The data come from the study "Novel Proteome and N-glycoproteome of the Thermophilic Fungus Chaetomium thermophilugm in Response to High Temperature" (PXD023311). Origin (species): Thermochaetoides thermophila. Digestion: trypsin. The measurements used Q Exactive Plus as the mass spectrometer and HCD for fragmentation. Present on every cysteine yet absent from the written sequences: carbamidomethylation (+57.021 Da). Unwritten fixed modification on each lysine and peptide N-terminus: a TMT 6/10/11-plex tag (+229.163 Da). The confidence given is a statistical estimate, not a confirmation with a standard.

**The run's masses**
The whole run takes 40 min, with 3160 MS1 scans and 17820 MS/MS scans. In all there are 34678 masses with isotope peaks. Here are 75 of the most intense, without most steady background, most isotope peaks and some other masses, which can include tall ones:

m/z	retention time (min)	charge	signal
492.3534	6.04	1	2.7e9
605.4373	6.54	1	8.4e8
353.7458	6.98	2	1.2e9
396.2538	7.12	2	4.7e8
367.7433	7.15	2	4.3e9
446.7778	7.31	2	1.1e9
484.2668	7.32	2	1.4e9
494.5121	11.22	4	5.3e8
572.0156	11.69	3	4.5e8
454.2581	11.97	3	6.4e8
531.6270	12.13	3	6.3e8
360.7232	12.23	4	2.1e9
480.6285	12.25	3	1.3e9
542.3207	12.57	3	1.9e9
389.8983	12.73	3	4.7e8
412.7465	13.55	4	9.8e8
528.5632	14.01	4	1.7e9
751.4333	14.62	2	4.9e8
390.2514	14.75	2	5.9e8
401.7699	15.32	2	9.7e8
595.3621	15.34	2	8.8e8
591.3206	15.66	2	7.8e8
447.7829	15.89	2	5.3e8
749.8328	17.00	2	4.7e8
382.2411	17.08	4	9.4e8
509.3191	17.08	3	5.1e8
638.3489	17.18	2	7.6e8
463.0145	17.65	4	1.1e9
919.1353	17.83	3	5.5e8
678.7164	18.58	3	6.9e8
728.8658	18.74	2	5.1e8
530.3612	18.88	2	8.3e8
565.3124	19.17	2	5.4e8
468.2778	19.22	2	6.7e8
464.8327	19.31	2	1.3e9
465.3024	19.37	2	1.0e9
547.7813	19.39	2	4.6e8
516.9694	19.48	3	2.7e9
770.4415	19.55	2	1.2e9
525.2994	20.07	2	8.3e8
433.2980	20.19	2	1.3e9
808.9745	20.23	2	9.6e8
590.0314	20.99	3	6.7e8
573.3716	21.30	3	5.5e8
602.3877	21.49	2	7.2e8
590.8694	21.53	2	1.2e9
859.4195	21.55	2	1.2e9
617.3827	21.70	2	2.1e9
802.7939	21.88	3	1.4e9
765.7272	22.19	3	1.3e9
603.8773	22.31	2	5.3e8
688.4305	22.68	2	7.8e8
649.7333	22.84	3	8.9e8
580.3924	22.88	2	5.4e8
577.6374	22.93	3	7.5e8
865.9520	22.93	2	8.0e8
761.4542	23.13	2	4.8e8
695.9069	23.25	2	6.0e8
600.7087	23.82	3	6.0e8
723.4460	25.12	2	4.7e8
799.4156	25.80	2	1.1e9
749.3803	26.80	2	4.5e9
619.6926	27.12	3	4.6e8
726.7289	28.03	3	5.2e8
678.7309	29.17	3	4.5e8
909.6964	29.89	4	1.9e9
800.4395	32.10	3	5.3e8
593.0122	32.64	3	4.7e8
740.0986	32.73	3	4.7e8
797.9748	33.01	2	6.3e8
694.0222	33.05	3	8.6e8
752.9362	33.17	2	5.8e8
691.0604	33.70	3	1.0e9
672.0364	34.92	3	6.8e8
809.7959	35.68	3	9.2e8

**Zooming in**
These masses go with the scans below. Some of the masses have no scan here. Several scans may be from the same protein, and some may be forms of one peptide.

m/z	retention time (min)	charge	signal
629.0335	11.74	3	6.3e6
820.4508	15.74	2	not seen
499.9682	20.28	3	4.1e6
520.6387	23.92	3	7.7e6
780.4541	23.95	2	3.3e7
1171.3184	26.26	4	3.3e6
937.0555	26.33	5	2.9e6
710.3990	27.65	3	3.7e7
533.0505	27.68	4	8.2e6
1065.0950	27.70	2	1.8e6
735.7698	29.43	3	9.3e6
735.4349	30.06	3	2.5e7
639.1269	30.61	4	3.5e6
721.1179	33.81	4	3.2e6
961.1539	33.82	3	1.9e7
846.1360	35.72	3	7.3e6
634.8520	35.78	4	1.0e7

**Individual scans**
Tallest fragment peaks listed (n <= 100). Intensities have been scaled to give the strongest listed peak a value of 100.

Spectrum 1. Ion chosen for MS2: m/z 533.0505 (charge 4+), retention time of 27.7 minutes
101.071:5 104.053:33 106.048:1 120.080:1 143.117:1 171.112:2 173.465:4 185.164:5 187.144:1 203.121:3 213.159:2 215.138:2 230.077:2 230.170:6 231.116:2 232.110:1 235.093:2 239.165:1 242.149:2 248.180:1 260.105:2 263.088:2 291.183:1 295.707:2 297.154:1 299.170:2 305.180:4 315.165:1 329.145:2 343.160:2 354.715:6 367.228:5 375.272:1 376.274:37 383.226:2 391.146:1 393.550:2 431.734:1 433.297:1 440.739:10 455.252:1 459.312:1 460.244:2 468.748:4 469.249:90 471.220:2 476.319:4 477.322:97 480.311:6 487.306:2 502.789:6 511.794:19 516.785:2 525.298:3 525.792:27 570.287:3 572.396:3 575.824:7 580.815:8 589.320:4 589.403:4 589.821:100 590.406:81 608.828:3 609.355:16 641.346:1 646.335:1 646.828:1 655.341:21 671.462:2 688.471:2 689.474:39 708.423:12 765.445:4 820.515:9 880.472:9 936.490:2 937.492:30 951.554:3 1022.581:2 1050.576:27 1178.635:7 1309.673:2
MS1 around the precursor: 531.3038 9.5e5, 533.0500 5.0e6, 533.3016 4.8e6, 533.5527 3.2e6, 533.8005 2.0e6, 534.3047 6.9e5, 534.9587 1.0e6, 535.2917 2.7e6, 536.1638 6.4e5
Rank 1: HIEVGDGLQMMVITK
Assignment confidence: near certain
Protein: Putative proteasome protein (CTHT_0010260, G0S0J7, Chaetomium thermophilum)
Interpreted peaks: {"589.821": "b9++", "477.322": "y2", "469.249": "b7++", "590.406": "y3", "689.474": "y4", "376.274": "y1", "104.053": "imm. M", "937.492": "b7", "525.792": "b8++", "1050.576": "b8", "655.341": "b10++", "609.355": "b3", "708.423": "b4", "440.739": "b6++", "880.472": "b6", "820.515": "y5", "580.815": "b9-H2O++", "1178.635": "b9", "230.170": "tag ion", "480.311": "b2", "354.715": "b4++", "367.228": "b1", "101.071": "imm. Q", "185.164": "int(VI-CO)", "305.180": "b3++", "765.445": "b5", "951.554": "y6", "203.121": "int(MV-CO)", "572.396": "y3-H2O", "263.088": "int(MM)", "383.226": "b5++", "1022.581": "a8", "231.116": "int(MV)", "460.244": "b7-H2O++", "242.149": "int(LQ)", "299.170": "int(GLQ)", "213.159": "int(VI)", "215.138": "int(IT)", "260.105": "int(QM)", "671.462": "y4-H2O", "516.785": "b8-H2O++", "171.112": "int(GL)", "235.093": "int(MM-CO)", "295.707": "y3++", "343.160": "int(GDGL)", "329.145": "int(VGDG)", "1309.673": "b10", "230.077": "int(GDG)", "143.117": "int(GL-CO)", "646.828": "b10-NH3++", "431.734": "b6-H2O++", "646.335": "b10-H2O++", "459.312": "y2-H2O", "187.144": "int(IT-CO)", "391.146": "int(QMM)", "232.110": "int(QM-CO)", "239.165": "y2++"}

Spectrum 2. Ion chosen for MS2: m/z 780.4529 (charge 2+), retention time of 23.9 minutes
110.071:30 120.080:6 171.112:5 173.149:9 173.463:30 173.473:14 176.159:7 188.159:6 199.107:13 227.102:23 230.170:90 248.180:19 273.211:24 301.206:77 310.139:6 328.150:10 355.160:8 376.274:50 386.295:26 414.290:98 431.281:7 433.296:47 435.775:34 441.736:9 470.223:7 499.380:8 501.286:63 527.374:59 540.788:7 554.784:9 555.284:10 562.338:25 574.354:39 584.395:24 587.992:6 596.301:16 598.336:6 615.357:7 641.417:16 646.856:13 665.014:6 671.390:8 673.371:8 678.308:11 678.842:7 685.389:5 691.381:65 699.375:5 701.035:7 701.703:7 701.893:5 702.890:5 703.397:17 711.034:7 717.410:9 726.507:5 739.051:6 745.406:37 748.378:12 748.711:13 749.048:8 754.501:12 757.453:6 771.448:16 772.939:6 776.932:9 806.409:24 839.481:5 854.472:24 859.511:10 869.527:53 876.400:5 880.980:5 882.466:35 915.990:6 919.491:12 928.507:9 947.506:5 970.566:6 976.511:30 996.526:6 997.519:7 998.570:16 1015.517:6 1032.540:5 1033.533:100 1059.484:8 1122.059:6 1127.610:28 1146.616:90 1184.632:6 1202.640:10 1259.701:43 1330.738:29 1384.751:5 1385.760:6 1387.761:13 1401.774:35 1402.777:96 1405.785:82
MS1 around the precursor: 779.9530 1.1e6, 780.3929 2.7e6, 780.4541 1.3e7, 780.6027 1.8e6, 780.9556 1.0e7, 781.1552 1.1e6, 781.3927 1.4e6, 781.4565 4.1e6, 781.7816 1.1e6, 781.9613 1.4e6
Rank 1: AILGGLDEEGK
Assignment confidence: near certain
Protein: Putative proteasome protein (CTHT_0010260, G0S0J7, Chaetomium thermophilum)
Interpreted peaks: {"1033.533": "y8", "414.290": "b2", "230.170": "tag ion", "1146.616": "y9", "301.206": "b1", "691.381": "y4", "527.374": "b3", "869.527": "b7", "376.274": "y1", "433.296": "y2", "1259.701": "y10", "976.511": "y7", "1127.610": "b9", "386.295": "a2", "562.338": "y3", "273.211": "a1", "584.395": "b4", "806.409": "y5", "641.417": "b5", "998.570": "b8", "771.448": "p-H2O++", "754.501": "b6", "919.491": "y6", "499.380": "a3", "673.371": "y4-H2O", "1015.517": "y8-H2O", "1184.632": "b10", "726.507": "a6", "171.112": "int(LG)"}

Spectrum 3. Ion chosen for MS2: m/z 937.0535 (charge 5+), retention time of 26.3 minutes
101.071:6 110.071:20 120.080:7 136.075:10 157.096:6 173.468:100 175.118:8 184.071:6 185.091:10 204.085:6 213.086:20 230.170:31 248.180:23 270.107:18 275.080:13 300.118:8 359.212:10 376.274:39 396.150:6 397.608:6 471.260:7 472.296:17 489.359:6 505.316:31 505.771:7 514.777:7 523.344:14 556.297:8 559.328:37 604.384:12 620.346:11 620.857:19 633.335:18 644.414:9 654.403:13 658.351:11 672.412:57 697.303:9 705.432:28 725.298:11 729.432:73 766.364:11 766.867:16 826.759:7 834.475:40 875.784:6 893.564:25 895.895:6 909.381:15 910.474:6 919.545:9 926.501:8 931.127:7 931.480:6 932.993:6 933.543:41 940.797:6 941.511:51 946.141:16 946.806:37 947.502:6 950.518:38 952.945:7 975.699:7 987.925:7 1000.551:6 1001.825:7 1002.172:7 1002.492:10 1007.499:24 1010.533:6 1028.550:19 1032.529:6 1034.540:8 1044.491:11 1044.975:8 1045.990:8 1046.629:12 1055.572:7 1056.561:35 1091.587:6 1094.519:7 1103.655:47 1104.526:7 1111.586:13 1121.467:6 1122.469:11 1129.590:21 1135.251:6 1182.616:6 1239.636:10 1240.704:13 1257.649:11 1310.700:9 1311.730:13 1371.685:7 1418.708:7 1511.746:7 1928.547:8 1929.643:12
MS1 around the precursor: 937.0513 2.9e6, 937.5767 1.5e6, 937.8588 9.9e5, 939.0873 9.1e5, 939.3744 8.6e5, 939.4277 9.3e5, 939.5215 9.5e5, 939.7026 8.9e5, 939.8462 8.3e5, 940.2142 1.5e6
Rank 1: ELSLGPDSTQNCEPSPDFNGGHPDPNLTYAHGLVETVEK with an M+1 precursor
Assignment confidence: likely
Other possibilities: ELSLGPDSTQNCEPSPDFN[+0.9840]GGHPDPNLTYAHGLVETVEK (long shot)
Protein: Phosphoglucomutase (CTHT_0010310, G0S0K2, Chaetomium thermophilum)
Interpreted peaks (best match): {"729.432": "b5", "672.412": "b4", "941.511": "b7", "1103.655": "y8", "933.543": "y6", "834.475": "y5", "376.274": "y1", "950.518": "y15++", "559.328": "b3", "1056.561": "y17++", "505.316": "y2", "230.170": "tag ion", "705.432": "y4", "1007.499": "y26+++", "1129.590": "b9", "213.086": "int(PD)", "110.071": "imm. H", "620.857": "y9++", "1028.550": "b8", "270.107": "int(GPD)", "472.296": "b2", "946.141": "y24+++", "1240.704": "y9", "654.403": "b4-H2O", "1111.586": "b9-H2O", "275.080": "int(NC)", "604.384": "y3", "1046.629": "y7", "1257.649": "b10", "359.212": "b1", "185.091": "int(PS)", "136.075": "imm. Y", "1239.636": "b10-H2O", "644.414": "a4", "300.118": "int(PDS)", "120.080": "imm. F", "1418.708": "y24++", "1371.685": "b11", "157.096": "int(PS-CO)", "1000.551": "a8", "101.071": "imm. Q", "1010.533": "b8-H2O"}

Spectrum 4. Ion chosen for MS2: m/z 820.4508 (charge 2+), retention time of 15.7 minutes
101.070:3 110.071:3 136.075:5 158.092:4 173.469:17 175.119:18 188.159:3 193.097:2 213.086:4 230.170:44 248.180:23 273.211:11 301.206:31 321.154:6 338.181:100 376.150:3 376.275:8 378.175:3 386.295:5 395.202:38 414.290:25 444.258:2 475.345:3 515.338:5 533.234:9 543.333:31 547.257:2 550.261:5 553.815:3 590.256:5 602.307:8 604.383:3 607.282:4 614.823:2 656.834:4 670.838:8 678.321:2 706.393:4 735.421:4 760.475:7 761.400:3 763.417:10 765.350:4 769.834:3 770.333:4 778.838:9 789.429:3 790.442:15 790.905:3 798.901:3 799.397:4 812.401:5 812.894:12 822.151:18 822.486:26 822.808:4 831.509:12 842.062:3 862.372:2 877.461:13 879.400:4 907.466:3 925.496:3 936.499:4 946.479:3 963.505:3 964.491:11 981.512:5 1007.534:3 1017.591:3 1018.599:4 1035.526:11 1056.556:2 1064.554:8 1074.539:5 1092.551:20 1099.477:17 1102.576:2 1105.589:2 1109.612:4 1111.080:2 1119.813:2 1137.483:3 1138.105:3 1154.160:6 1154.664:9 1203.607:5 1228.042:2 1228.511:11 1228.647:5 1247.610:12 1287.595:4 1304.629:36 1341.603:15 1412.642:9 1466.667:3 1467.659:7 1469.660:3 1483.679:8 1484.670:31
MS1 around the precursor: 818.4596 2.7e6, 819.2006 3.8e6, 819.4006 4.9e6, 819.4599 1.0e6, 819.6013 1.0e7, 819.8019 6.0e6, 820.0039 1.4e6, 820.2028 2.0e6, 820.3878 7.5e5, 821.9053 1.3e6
Rank 1: not identified

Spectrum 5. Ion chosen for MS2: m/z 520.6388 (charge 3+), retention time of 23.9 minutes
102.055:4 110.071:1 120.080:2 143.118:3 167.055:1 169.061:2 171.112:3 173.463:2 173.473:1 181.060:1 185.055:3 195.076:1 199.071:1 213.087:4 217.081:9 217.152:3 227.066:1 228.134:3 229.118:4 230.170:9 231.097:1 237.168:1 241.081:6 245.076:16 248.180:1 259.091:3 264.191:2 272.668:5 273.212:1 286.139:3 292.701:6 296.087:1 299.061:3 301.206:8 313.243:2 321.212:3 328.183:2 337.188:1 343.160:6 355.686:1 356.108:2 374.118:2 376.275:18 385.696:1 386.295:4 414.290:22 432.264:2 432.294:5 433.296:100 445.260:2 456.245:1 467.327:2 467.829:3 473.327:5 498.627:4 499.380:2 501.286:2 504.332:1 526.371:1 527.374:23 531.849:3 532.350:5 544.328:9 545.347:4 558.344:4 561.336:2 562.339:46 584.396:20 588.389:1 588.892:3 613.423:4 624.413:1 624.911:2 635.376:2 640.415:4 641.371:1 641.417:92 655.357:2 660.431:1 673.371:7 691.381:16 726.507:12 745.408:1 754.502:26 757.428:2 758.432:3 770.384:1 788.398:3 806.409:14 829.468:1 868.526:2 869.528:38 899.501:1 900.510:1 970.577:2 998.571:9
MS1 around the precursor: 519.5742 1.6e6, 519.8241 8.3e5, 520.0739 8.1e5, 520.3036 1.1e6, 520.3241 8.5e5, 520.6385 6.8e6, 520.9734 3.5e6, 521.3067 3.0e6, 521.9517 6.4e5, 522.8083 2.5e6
Same neutral mass as scan 2, in a different charge state and at about the same time. Shared peaks include that scan's b6, b7, b8, y1, y2, y3, y4 and y5.
Rank 1: AILGGLDEEGK
Assignment confidence: near certain
Protein: Putative proteasome protein (CTHT_0010260, G0S0J7, Chaetomium thermophilum)
Interpreted peaks: {"433.296": "y2", "641.417": "b5", "562.339": "y3", "869.528": "b7", "754.502": "b6", "527.374": "b3", "414.290": "b2", "584.396": "b4", "376.275": "y1", "691.381": "y4", "245.076": "int(DE)", "806.409": "y5", "726.507": "a6", "544.328": "y3-H2O", "230.170": "tag ion", "998.571": "b8", "217.081": "int(DE-CO)", "301.206": "b1", "673.371": "y4-H2O", "241.081": "int(EE-H2O)", "343.160": "int(GGLD)", "272.668": "y3-H2O++", "229.118": "int(LD)", "613.423": "a5", "102.055": "imm. E", "386.295": "a2", "286.139": "int(GLD)", "171.112": "int(LG)", "788.398": "y5-H2O", "217.152": "y2++", "259.091": "int(EE)", "143.118": "int(LG-CO)", "228.134": "int(LGG)", "970.577": "a8", "499.380": "a3", "356.108": "int(DEE-H2O)", "374.118": "int(DEE)", "273.212": "a1", "337.188": "y4-H2O++", "231.097": "int(EE-CO)", "227.066": "int(DE-H2O)"}

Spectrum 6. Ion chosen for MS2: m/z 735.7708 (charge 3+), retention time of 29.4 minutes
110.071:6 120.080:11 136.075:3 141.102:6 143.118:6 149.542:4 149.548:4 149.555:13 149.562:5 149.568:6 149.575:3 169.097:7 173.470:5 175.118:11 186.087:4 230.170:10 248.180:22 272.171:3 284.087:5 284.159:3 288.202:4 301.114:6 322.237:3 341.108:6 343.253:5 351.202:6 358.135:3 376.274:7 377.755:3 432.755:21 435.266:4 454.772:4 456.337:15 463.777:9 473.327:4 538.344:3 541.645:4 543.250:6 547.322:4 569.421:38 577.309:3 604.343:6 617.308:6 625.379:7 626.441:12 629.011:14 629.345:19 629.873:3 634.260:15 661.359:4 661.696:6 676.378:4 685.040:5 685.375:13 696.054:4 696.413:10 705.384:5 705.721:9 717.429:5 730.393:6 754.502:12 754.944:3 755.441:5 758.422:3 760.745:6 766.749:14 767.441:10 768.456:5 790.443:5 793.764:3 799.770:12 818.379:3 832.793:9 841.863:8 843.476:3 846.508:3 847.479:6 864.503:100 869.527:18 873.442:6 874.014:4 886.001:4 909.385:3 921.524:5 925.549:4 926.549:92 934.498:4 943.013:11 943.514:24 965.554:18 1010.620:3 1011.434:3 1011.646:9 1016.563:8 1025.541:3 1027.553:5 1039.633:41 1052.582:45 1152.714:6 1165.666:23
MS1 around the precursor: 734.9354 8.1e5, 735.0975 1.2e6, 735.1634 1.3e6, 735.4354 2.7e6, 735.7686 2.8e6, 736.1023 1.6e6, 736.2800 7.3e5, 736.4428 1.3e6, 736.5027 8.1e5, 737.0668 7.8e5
Rank 1: LLIGQN[+0.9840]GILSTPAASHLIR with an M+1 precursor
Assignment confidence: very likely
Protein: Phosphoglucomutase (CTHT_0010310, G0S0K2, Chaetomium thermophilum)
Interpreted peaks: {"864.503": "y8", "926.549": "b7", "1052.582": "y10", "1039.633": "b8", "569.421": "b3", "1165.666": "y11", "432.755": "y8++", "965.554": "y9", "869.527": "b6", "456.337": "b2", "754.502": "b5", "626.441": "b4", "175.118": "y1", "696.413": "y6", "230.170": "tag ion", "169.097": "int(PA)", "625.379": "y5", "1152.714": "b9", "110.071": "imm. H", "847.479": "y8-NH3", "301.114": "int(GQN[+0.9840])", "141.102": "int(PA-CO)", "343.253": "b1", "186.087": "int(GQ)", "288.202": "y2", "577.309": "int(PAASHL)", "358.135": "int(GQN[+0.9840]G)", "538.344": "y4"}

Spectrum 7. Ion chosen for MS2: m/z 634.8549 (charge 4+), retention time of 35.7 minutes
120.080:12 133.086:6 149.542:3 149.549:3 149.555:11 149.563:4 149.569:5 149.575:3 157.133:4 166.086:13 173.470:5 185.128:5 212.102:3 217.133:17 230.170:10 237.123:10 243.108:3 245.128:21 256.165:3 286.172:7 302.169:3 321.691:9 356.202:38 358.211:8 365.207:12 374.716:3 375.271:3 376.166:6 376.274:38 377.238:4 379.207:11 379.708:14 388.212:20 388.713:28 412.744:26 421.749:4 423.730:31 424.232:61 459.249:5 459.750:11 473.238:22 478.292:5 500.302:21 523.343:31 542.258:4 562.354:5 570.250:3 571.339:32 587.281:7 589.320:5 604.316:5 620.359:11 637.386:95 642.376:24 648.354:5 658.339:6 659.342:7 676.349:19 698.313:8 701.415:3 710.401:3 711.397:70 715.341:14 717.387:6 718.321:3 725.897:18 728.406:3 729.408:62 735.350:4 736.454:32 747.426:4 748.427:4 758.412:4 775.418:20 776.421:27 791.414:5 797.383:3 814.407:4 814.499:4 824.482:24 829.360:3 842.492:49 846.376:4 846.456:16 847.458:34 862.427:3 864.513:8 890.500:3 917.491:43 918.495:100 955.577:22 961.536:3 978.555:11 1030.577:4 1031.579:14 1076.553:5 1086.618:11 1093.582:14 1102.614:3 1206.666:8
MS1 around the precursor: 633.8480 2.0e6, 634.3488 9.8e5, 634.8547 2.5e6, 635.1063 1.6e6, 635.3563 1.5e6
Rank 1: AAGAAASLIMPFLDNQVNFK
Assignment confidence: near certain
Protein: Putative proteasome protein (CTHT_0010260, G0S0J7, Chaetomium thermophilum)
Interpreted peaks: {"637.386": "y3", "711.397": "b7-H2O", "729.408": "b7", "842.492": "b8", "376.274": "y1", "736.454": "y4", "571.339": "b5", "523.343": "y2", "642.376": "b6", "824.482": "b8-H2O", "955.577": "b9", "473.238": "int(PFLD)", "500.302": "b4", "245.128": "int(PF)", "725.897": "y10++", "217.133": "int(PF-CO)", "1093.582": "y7", "715.341": "int(PFLDNQ)", "120.080": "imm. F", "978.555": "y6", "620.359": "y3-NH3", "1086.618": "b10", "230.170": "tag ion", "864.513": "y5", "1206.666": "y8", "358.211": "int(PFL)", "587.281": "int(PFLDN)", "376.166": "int(MPF)", "717.387": "y10-NH3++", "791.414": "y11++", "1076.553": "y7-NH3", "814.499": "a8", "243.108": "int(NQ)", "701.415": "a7", "961.536": "y6-NH3"}

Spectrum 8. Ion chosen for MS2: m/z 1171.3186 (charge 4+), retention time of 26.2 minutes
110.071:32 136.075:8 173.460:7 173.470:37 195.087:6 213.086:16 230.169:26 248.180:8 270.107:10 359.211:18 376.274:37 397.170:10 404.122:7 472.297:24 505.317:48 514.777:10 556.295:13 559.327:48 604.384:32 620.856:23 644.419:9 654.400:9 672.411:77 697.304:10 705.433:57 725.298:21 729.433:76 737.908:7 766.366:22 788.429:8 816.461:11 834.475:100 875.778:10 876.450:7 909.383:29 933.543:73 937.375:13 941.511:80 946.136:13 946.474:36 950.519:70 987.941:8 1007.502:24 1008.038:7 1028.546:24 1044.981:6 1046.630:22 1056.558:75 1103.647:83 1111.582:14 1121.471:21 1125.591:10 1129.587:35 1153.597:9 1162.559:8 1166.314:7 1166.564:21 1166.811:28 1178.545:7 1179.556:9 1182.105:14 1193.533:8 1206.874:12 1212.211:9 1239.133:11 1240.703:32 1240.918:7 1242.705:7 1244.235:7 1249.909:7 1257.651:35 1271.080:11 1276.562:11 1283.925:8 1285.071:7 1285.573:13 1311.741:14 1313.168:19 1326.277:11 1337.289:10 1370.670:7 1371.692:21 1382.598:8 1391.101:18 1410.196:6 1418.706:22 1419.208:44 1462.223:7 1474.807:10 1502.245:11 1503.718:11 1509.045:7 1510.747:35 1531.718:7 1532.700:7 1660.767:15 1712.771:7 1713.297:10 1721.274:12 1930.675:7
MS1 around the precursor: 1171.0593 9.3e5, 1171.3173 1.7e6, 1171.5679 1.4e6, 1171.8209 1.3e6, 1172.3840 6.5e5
Rank 1: ELSLGPDSTQNCEPSPDFNGGHPDPNLTYAHGLVETVEK with an M+2 precursor
Assignment confidence: near certain
Protein: Phosphoglucomutase (CTHT_0010310, G0S0K2, Chaetomium thermophilum)
Interpreted peaks: {"834.475": "y5", "1103.647": "y8", "941.511": "b7", "672.411": "b4", "729.433": "b5", "1056.558": "y17++", "933.543": "y6", "950.519": "y15++", "705.433": "y4", "559.327": "b3", "505.317": "y2", "1419.208": "y24++ iso1", "376.274": "y1", "946.474": "y24+++ iso1", "1129.587": "b9", "1257.651": "b10", "1510.747": "y26++", "604.384": "y3", "1240.703": "y9", "110.071": "imm. H", "1166.811": "p-NH3++++ iso1", "230.169": "tag ion", "1028.546": "b8", "472.297": "b2", "1007.502": "y26+++", "620.856": "y9++", "1046.630": "y7", "1418.706": "y24++", "1371.692": "b11", "1166.564": "p-NH3++++", "1391.101": "b24++", "359.211": "b1", "213.086": "int(PD)", "1660.767": "b13", "1182.105": "y20++", "1111.582": "b9-H2O", "1311.741": "y10", "1285.573": "b22++ iso1", "946.136": "y24+++", "1502.245": "y26-NH3++", "1239.133": "y21++", "816.461": "y5-H2O", "1276.562": "b22-NH3++", "1503.718": "a12", "270.107": "int(GPD)", "1474.807": "y11", "397.170": "int(PSPD)", "654.400": "b4-H2O", "1153.597": "y19++", "1212.211": "b32+++", "644.419": "a4", "788.429": "y12++", "1382.598": "b24-NH3++", "136.075": "imm. Y", "1285.071": "b22++", "1531.718": "b12", "404.122": "int(NCE)", "737.908": "y11++", "1249.909": "b33+++", "1008.038": "y16++", "1462.223": "y25++", "1166.314": "p-H2O++++", "1410.196": "y24-NH3++", "195.087": "int(GH)"}

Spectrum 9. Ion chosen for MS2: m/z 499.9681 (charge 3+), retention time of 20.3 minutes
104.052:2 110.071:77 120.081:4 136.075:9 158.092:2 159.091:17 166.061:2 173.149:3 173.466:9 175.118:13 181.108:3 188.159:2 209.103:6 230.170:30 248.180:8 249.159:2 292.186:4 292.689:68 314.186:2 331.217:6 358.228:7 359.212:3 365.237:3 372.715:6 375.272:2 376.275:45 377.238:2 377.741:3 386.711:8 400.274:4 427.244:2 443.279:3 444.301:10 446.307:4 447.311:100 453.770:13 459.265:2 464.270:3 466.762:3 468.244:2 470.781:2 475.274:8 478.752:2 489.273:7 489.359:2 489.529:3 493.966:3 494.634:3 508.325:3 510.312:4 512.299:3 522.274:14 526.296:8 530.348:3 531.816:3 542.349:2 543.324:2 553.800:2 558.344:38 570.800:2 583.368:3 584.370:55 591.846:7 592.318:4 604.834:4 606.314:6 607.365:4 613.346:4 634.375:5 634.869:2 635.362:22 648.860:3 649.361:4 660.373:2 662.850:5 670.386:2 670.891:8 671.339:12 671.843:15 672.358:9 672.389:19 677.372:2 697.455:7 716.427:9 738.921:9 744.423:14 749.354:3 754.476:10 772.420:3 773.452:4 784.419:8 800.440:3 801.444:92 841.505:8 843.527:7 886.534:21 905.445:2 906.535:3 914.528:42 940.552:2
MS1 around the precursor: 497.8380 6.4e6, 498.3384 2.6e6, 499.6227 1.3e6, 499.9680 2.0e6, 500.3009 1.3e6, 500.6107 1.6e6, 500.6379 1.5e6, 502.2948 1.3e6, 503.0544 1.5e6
Rank 1: TLNWGIHAK
Assignment confidence: near certain
Protein: Putative transporter protein (CTHT_0004530, G0RXW5, Chaetomium thermophilum)
Interpreted peaks: {"447.311": "y2", "801.444": "b5", "110.071": "imm. H", "292.689": "y3++", "584.370": "y3", "376.275": "y1", "914.528": "b6", "558.344": "b3", "230.170": "tag ion", "886.534": "a6", "159.091": "imm. W", "744.423": "b4", "444.301": "b2", "754.476": "y5", "716.427": "a4", "526.296": "b7++", "784.419": "b5-NH3", "697.455": "y4", "331.217": "b1", "209.103": "int(HA)", "773.452": "a5", "493.966": "p-H2O+++", "530.348": "a3", "377.741": "y5++", "181.108": "int(HA-CO)", "470.781": "y6++", "940.552": "y6"}

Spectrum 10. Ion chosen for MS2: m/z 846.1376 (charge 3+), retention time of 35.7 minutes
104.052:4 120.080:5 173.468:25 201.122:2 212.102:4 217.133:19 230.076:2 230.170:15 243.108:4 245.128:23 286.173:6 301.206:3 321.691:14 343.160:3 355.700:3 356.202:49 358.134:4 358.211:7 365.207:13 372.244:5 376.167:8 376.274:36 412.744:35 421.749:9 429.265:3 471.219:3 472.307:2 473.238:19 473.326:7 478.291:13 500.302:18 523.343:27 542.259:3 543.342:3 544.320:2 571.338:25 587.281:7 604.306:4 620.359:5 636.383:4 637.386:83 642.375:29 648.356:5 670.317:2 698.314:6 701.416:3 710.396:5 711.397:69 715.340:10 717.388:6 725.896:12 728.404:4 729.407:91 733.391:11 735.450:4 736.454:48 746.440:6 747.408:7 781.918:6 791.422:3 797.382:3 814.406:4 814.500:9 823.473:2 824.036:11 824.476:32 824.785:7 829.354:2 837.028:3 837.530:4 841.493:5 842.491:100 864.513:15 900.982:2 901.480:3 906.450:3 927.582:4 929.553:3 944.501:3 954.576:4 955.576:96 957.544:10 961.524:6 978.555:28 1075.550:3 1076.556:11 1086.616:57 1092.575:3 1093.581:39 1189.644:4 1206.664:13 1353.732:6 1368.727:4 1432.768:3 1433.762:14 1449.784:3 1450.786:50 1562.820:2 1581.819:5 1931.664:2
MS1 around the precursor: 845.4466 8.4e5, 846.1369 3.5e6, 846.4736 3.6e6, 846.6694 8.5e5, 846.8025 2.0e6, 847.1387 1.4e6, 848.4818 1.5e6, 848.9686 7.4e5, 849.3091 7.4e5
Same neutral mass as scan 7, in a different charge state and at about the same time. The peaks in common include scan 7's y3, y4, y5, y6, y7, y8, y10++ and y11++.
Rank 1: AAGAAASLIMPFLDNQVNFK
Assignment confidence: near certain
Protein: Putative proteasome protein (CTHT_0010260, G0S0J7, Chaetomium thermophilum)
Interpreted peaks: {"842.491": "b8", "955.576": "b9", "729.407": "b7", "637.386": "y3", "711.397": "b7-H2O", "1086.616": "b10", "1450.786": "y10", "736.454": "y4", "1093.581": "y7", "376.274": "y1", "824.476": "b8-H2O", "642.375": "b6", "978.555": "y6", "523.343": "y2", "571.338": "b5", "245.128": "int(PF)", "473.238": "int(PFLD)", "217.133": "int(PF-CO)", "500.302": "b4", "230.170": "tag ion", "864.513": "y5", "1433.762": "y10-NH3", "1206.664": "y8", "725.896": "y10++", "1076.556": "y7-NH3", "715.340": "int(PFLDNQ)", "814.500": "a8", "376.167": "int(MPF)", "358.211": "int(PFL)", "587.281": "int(PFLDN)", "717.388": "y10-NH3++", "961.524": "y6-NH3", "1353.732": "y9", "1581.819": "y11", "120.080": "imm. F", "372.244": "b2", "620.359": "y3-NH3", "104.052": "imm. M", "1189.644": "y8-NH3", "927.582": "a9", "243.108": "int(NQ)", "358.134": "int(DNQ)", "429.265": "b3", "301.206": "b1", "701.416": "a7", "471.219": "int(LDNQ)", "1432.768": "y10-H2O", "543.342": "a5", "791.422": "y11++", "343.160": "int(LDN)", "230.076": "int(DN)", "472.307": "a4", "201.122": "int(SL)"}

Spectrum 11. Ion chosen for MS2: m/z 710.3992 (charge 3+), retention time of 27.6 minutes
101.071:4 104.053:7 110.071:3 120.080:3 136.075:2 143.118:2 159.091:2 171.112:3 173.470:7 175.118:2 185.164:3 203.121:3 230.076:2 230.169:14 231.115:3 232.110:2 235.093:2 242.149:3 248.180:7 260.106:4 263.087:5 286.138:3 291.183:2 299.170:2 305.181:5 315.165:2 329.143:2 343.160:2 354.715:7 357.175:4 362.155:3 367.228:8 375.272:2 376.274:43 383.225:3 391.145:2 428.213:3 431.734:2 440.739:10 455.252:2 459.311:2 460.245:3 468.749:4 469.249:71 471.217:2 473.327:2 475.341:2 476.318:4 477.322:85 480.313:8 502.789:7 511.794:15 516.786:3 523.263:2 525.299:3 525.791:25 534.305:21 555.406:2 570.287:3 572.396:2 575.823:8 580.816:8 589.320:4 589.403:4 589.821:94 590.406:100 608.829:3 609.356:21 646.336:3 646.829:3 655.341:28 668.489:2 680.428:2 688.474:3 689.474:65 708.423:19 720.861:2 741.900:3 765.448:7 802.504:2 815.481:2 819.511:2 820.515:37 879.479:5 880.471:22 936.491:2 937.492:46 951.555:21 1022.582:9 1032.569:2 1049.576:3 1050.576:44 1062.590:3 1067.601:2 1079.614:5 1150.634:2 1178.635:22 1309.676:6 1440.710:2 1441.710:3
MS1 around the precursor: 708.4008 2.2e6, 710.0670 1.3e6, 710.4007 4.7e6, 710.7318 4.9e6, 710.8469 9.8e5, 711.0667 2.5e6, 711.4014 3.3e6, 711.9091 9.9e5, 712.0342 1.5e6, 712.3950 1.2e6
Same neutral mass as scan 1, in a different charge state and at about the same time. Shared peaks include that scan's b10, b10++, y1, y2, y3, y4, y5 and y6.
Rank 1: HIEVGDGLQMMVITK
Assignment confidence: near certain
Protein: Putative proteasome protein (CTHT_0010260, G0S0J7, Chaetomium thermophilum)
Interpreted peaks: {"590.406": "y3", "589.821": "b9++", "477.322": "y2", "469.249": "b7++", "689.474": "y4", "937.492": "b7", "1050.576": "b8", "376.274": "y1", "820.515": "y5", "655.341": "b10++", "525.791": "b8++", "880.471": "b6", "1178.635": "b9", "951.555": "y6", "609.356": "b3", "708.423": "b4", "230.169": "tag ion", "440.739": "b6++", "1022.582": "a8", "580.816": "b9-H2O++", "480.313": "b2", "367.228": "b1", "104.053": "imm. M", "354.715": "b4++", "765.448": "b5", "1309.676": "b10", "1079.614": "y7", "263.087": "int(MM)", "305.181": "b3++", "101.071": "imm. Q", "260.106": "int(QM)", "203.121": "int(MV-CO)", "242.149": "int(LQ)", "460.245": "b7-H2O++", "362.155": "int(MMV)", "646.829": "b10-NH3++", "110.071": "imm. H", "231.115": "int(MV)", "286.138": "int(EVG)", "383.225": "b5++", "516.786": "b8-H2O++", "1062.590": "y7-NH3", "171.112": "int(GL)", "1441.710": "b11 iso1", "646.336": "b10-H2O++", "1150.634": "a9", "329.143": "int(VGDG)", "235.093": "int(MM-CO)", "343.160": "int(GDGL)", "391.145": "int(QMM)", "299.170": "int(GLQ)", "143.118": "int(GL-CO)", "1032.569": "b8-H2O", "572.396": "y3-H2O", "459.311": "y2-H2O", "232.110": "int(QM-CO)", "720.861": "b11++", "802.504": "y5-H2O", "1440.710": "b11", "230.076": "int(GDG)", "680.428": "a4", "431.734": "b6-H2O++"}

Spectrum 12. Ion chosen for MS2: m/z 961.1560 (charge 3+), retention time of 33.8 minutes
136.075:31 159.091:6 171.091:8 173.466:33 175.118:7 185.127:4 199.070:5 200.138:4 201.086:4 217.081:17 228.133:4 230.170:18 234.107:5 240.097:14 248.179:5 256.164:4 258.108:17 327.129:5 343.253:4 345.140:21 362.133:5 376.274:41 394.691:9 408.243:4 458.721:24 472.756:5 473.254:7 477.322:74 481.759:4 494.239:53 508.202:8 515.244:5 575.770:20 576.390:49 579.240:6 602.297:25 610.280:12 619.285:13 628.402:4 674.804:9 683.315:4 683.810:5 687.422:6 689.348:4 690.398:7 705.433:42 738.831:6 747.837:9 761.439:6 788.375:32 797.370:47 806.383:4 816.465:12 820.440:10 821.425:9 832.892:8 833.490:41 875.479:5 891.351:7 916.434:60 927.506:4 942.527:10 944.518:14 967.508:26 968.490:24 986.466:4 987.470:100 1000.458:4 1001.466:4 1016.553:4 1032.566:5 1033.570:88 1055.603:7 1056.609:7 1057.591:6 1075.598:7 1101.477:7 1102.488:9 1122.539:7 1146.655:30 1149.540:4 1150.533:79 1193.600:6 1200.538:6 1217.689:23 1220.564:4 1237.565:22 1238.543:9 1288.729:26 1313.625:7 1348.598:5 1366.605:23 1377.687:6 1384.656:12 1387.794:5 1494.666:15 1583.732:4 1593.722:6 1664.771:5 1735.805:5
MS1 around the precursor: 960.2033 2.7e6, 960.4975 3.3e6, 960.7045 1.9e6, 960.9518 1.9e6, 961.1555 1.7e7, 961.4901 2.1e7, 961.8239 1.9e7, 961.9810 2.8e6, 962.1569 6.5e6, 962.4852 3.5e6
Rank 1: DQEWQAYSEQVAAIAEQEVTK
Assignment confidence: near certain
Protein: Large ribosomal subunit protein uL3m (CTHT_0002530, G0RZD0, Chaetomium thermophilum)
Interpreted peaks: {"987.470": "b6", "1033.570": "y7", "1150.533": "b7", "477.322": "y2", "916.434": "b5", "576.390": "y3", "705.433": "y4", "376.274": "y1", "833.490": "y5", "788.375": "b4", "136.075": "imm. Y", "1146.655": "y8", "1288.729": "y10", "602.297": "b3", "1366.605": "b9", "1217.689": "y9", "1237.565": "b8", "345.140": "int(SEQ)", "230.170": "tag ion", "258.108": "int(QE)", "217.081": "int(SE)", "1494.666": "b10", "944.518": "y6-H2O", "240.097": "int(QE-H2O)", "816.465": "y5-NH3", "508.202": "int(YSEQ)", "473.254": "b2", "1122.539": "a7", "1593.722": "b11", "159.091": "imm. W", "687.422": "y4-H2O", "199.070": "int(SE-H2O)", "1348.598": "b9-H2O", "1387.794": "y11", "327.129": "int(SEQ-H2O)", "1735.805": "b13", "1664.771": "b12", "228.133": "int(QV)", "201.086": "int(AE)", "185.127": "int(AI)", "256.164": "int(AAI)", "200.138": "int(QV-CO)", "408.243": "y5-H2O++"}

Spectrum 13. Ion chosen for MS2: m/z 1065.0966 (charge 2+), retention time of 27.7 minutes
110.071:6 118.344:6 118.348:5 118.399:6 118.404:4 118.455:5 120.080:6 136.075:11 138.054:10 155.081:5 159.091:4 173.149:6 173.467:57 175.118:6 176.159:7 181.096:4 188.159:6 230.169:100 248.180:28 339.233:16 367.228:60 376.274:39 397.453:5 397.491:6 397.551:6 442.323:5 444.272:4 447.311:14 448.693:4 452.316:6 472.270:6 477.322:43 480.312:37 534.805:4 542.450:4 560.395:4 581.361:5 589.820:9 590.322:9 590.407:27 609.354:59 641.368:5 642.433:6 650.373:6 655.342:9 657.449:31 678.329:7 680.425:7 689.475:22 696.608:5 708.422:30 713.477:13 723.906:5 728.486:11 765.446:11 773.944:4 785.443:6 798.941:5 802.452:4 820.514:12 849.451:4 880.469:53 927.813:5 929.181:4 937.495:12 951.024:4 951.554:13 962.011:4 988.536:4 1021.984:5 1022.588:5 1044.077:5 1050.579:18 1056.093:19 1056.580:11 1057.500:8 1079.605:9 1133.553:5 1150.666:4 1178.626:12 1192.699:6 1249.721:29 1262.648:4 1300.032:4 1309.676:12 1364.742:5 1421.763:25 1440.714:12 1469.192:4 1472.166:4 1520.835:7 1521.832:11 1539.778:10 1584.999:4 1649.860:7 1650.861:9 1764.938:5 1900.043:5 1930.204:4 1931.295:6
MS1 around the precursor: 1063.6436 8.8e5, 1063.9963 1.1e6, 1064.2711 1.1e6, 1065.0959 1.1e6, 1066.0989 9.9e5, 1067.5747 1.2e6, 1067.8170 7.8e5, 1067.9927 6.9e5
The same neutral mass as scan 11, in a different charge state and at about the same time. The peaks in common include scan 11's b11, y1, y2, y3, y4, y5, y6 and y7.
Rank 1: HIEVGDGLQMMVITK
Assignment confidence: near certain
Protein: Putative proteasome protein (CTHT_0010260, G0S0J7, Chaetomium thermophilum)
Interpreted peaks: {"230.169": "tag ion", "367.228": "b1", "609.354": "b3", "880.469": "b6", "477.322": "y2", "376.274": "y1", "480.312": "b2", "708.422": "b4", "1249.721": "y9", "590.407": "y3", "1421.763": "y11", "689.475": "y4", "1056.093": "p-H2O++", "1050.579": "b8", "339.233": "a1", "951.554": "y6", "1440.714": "b11", "1178.626": "b9", "820.514": "y5", "937.495": "b7", "1309.676": "b10", "1056.580": "p-NH3++", "1521.832": "y12 iso1", "765.446": "b5", "1539.778": "b12", "1079.605": "y7", "655.342": "b10++", "590.322": "b9++ iso1", "589.820": "b9++", "1650.861": "y13 iso1", "680.425": "a4", "1520.835": "y12", "1649.860": "y13", "110.071": "imm. H", "1192.699": "y8", "452.316": "a2", "581.361": "a3", "1364.742": "y10"}

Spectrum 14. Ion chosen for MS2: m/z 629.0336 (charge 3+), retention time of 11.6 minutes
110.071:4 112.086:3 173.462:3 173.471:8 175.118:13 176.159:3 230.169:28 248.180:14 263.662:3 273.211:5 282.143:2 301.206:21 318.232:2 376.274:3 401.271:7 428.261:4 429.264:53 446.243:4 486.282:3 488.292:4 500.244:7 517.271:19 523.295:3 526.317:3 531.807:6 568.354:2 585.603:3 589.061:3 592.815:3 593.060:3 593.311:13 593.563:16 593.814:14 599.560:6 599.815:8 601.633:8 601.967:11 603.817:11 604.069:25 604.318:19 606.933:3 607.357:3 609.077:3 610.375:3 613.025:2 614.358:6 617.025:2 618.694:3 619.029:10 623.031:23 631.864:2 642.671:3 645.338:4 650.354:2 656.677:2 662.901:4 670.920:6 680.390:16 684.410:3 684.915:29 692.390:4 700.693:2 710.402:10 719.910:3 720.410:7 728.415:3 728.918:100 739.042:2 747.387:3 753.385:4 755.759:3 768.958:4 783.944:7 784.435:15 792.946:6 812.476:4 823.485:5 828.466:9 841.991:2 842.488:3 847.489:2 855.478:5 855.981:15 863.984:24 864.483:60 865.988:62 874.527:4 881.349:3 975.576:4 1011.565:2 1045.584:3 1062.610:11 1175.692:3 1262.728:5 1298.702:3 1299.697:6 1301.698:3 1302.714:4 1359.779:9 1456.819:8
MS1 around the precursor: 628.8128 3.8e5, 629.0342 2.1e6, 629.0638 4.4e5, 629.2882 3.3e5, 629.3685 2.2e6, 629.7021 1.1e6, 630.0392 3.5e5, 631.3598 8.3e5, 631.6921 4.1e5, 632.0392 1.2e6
Rank 1: AQPPSISTKPASSR
Assignment confidence: near certain
Protein: Uncharacterized protein (CTHT_0062050, G0SE13, Chaetomium thermophilum)
Interpreted peaks: {"728.918": "y12++", "429.264": "b2", "684.915": "b9++", "230.169": "tag ion", "623.031": "p-H2O+++", "301.206": "b1", "517.271": "y5", "680.390": "y11++", "784.435": "y13-NH3++", "175.118": "y1", "1062.610": "y8", "710.402": "b5", "1359.779": "y11", "1456.819": "y12", "720.410": "y12-NH3++", "401.271": "a2", "500.244": "y5-NH3", "783.944": "y13-H2O++", "792.946": "y13++", "531.807": "y8++", "273.211": "a1", "823.485": "b6", "1262.728": "y10", "488.292": "y7++", "975.576": "y7", "692.390": "b5-H2O", "812.476": "b12++", "874.527": "y6", "768.958": "b11++", "486.282": "y12+++", "112.086": "imm. R-NH3", "1045.584": "y8-NH3", "523.295": "y8-NH3++", "526.317": "b3", "1175.692": "y9", "719.910": "y12-H2O++", "631.864": "y10++", "282.143": "int(PPS)", "1011.565": "b8"}

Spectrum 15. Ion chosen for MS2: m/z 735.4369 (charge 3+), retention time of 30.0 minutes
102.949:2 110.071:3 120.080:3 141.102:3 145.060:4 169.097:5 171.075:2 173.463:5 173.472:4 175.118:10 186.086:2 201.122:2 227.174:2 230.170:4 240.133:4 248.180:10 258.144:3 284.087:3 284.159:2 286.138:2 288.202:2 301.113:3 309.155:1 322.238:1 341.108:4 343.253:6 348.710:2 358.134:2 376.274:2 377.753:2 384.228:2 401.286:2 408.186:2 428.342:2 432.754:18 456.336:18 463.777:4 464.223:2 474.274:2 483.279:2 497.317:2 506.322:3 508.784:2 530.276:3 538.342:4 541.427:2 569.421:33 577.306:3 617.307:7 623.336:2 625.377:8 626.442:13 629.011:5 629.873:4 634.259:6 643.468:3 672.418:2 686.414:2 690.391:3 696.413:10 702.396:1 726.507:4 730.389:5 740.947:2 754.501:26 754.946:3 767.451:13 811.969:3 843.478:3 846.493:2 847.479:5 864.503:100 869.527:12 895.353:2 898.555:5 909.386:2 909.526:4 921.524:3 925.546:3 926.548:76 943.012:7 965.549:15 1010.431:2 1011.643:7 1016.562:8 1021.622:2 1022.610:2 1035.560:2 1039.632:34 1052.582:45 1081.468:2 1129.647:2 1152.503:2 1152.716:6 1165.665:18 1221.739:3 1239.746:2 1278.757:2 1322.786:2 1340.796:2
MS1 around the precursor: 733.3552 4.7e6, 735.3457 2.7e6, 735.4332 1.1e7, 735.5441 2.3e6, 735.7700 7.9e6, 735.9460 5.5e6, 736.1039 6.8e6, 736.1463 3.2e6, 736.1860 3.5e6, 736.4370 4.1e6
Rank 1: LLIGQN[+0.9840]GILSTPAASHLIR
Assignment confidence: near certain
Protein: Phosphoglucomutase (CTHT_0010310, G0S0K2, Chaetomium thermophilum)
Interpreted peaks: {"864.503": "y8", "926.548": "b7", "1052.582": "y10", "1039.632": "b8", "569.421": "b3", "754.501": "b5", "432.754": "y8++", "1165.665": "y11", "456.336": "b2", "965.549": "y9", "626.442": "b4", "767.451": "y7", "869.527": "b6", "696.413": "y6", "175.118": "y1", "625.377": "y5", "1011.643": "a8", "343.253": "b1", "1152.716": "b9", "847.479": "y8-NH3", "169.097": "int(PA)", "898.555": "a7", "538.342": "y4", "909.526": "b7-NH3", "230.170": "tag ion", "726.507": "a5", "240.133": "int(PAA)", "141.102": "int(PA-CO)", "577.306": "int(PAASHL)", "301.113": "int(GQN[+0.9840])", "1221.739": "b10-H2O", "110.071": "imm. H", "483.279": "y9++", "401.286": "y3", "186.086": "int(GQ)", "1340.796": "b11", "1322.786": "b11-H2O", "1022.610": "b8-NH3", "286.138": "int(N[+0.9840]GI)", "288.202": "y2", "1239.746": "b10", "541.427": "a3", "348.710": "y6++", "464.223": "int(PAASH)", "227.174": "int(LI)", "1278.757": "y12", "1035.560": "y10-NH3", "474.274": "y9-H2O++", "846.493": "y8-H2O", "428.342": "a2", "358.134": "int(GQN[+0.9840]G)", "1021.622": "b8-H2O", "384.228": "y7++", "201.122": "int(LS)"}

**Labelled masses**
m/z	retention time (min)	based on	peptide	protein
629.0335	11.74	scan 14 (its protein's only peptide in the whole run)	AQPPSISTKPASSR	Uncharacterized protein (G0SE13) (rests on one peptide)
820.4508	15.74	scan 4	unknown	-
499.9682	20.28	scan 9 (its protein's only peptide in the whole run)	TLNWGIHAK	Putative transporter protein (G0RXW5) (rests on one peptide)
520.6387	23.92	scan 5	AILGGLDEEGK	Putative proteasome protein (G0S0J7)
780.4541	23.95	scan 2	AILGGLDEEGK	Putative proteasome protein (G0S0J7)
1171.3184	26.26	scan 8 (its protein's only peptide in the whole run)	ELSLGPDSTQNCEPSPDFNGGHPDPNLTYAHGLVETVEK with an M+2 precursor	Phosphoglucomutase (G0S0K2) (rests on one peptide)
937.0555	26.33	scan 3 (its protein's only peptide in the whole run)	ELSLGPDSTQNCEPSPDFNGGHPDPNLTYAHGLVETVEK with an M+1 precursor (uncertain)	Phosphoglucomutase (G0S0K2) (rests on one peptide)
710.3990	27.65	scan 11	HIEVGDGLQMMVITK	Putative proteasome protein (G0S0J7)
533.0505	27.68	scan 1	HIEVGDGLQMMVITK	Putative proteasome protein (G0S0J7)
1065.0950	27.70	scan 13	HIEVGDGLQMMVITK	Putative proteasome protein (G0S0J7)
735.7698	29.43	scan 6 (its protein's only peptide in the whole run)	LLIGQN[+0.9840]GILSTPAASHLIR with an M+1 precursor	Phosphoglucomutase (G0S0K2) (rests on one peptide)
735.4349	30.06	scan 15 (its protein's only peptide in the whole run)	LLIGQN[+0.9840]GILSTPAASHLIR	Phosphoglucomutase (G0S0K2) (rests on one peptide)
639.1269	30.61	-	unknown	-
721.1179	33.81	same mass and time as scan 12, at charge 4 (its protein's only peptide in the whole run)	DQEWQAYSEQVAAIAEQEVTK	Large ribosomal subunit protein uL3m (G0RZD0) (rests on one peptide)
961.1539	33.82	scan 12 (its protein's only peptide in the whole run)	DQEWQAYSEQVAAIAEQEVTK	Large ribosomal subunit protein uL3m (G0RZD0) (rests on one peptide)
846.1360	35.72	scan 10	AAGAAASLIMPFLDNQVNFK	Putative proteasome protein (G0S0J7)
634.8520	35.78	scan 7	AAGAAASLIMPFLDNQVNFK	Putative proteasome protein (G0S0J7)

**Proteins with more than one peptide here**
- Scans 1, 2, 5, 7, 10, 11 and 13: 3 peptides of Putative proteasome protein (CTHT_0010260, G0S0J7, Chaetomium thermophilum). These scans cover residues 149-159, 178-197 and 238-252 of its 265 residues.
- Scans 3, 6, 8 and 15: 2 peptides of Phosphoglucomutase (CTHT_0010310, G0S0K2, Chaetomium thermophilum). These scans cover residues 83-101 and 231-269 of its 554 residues.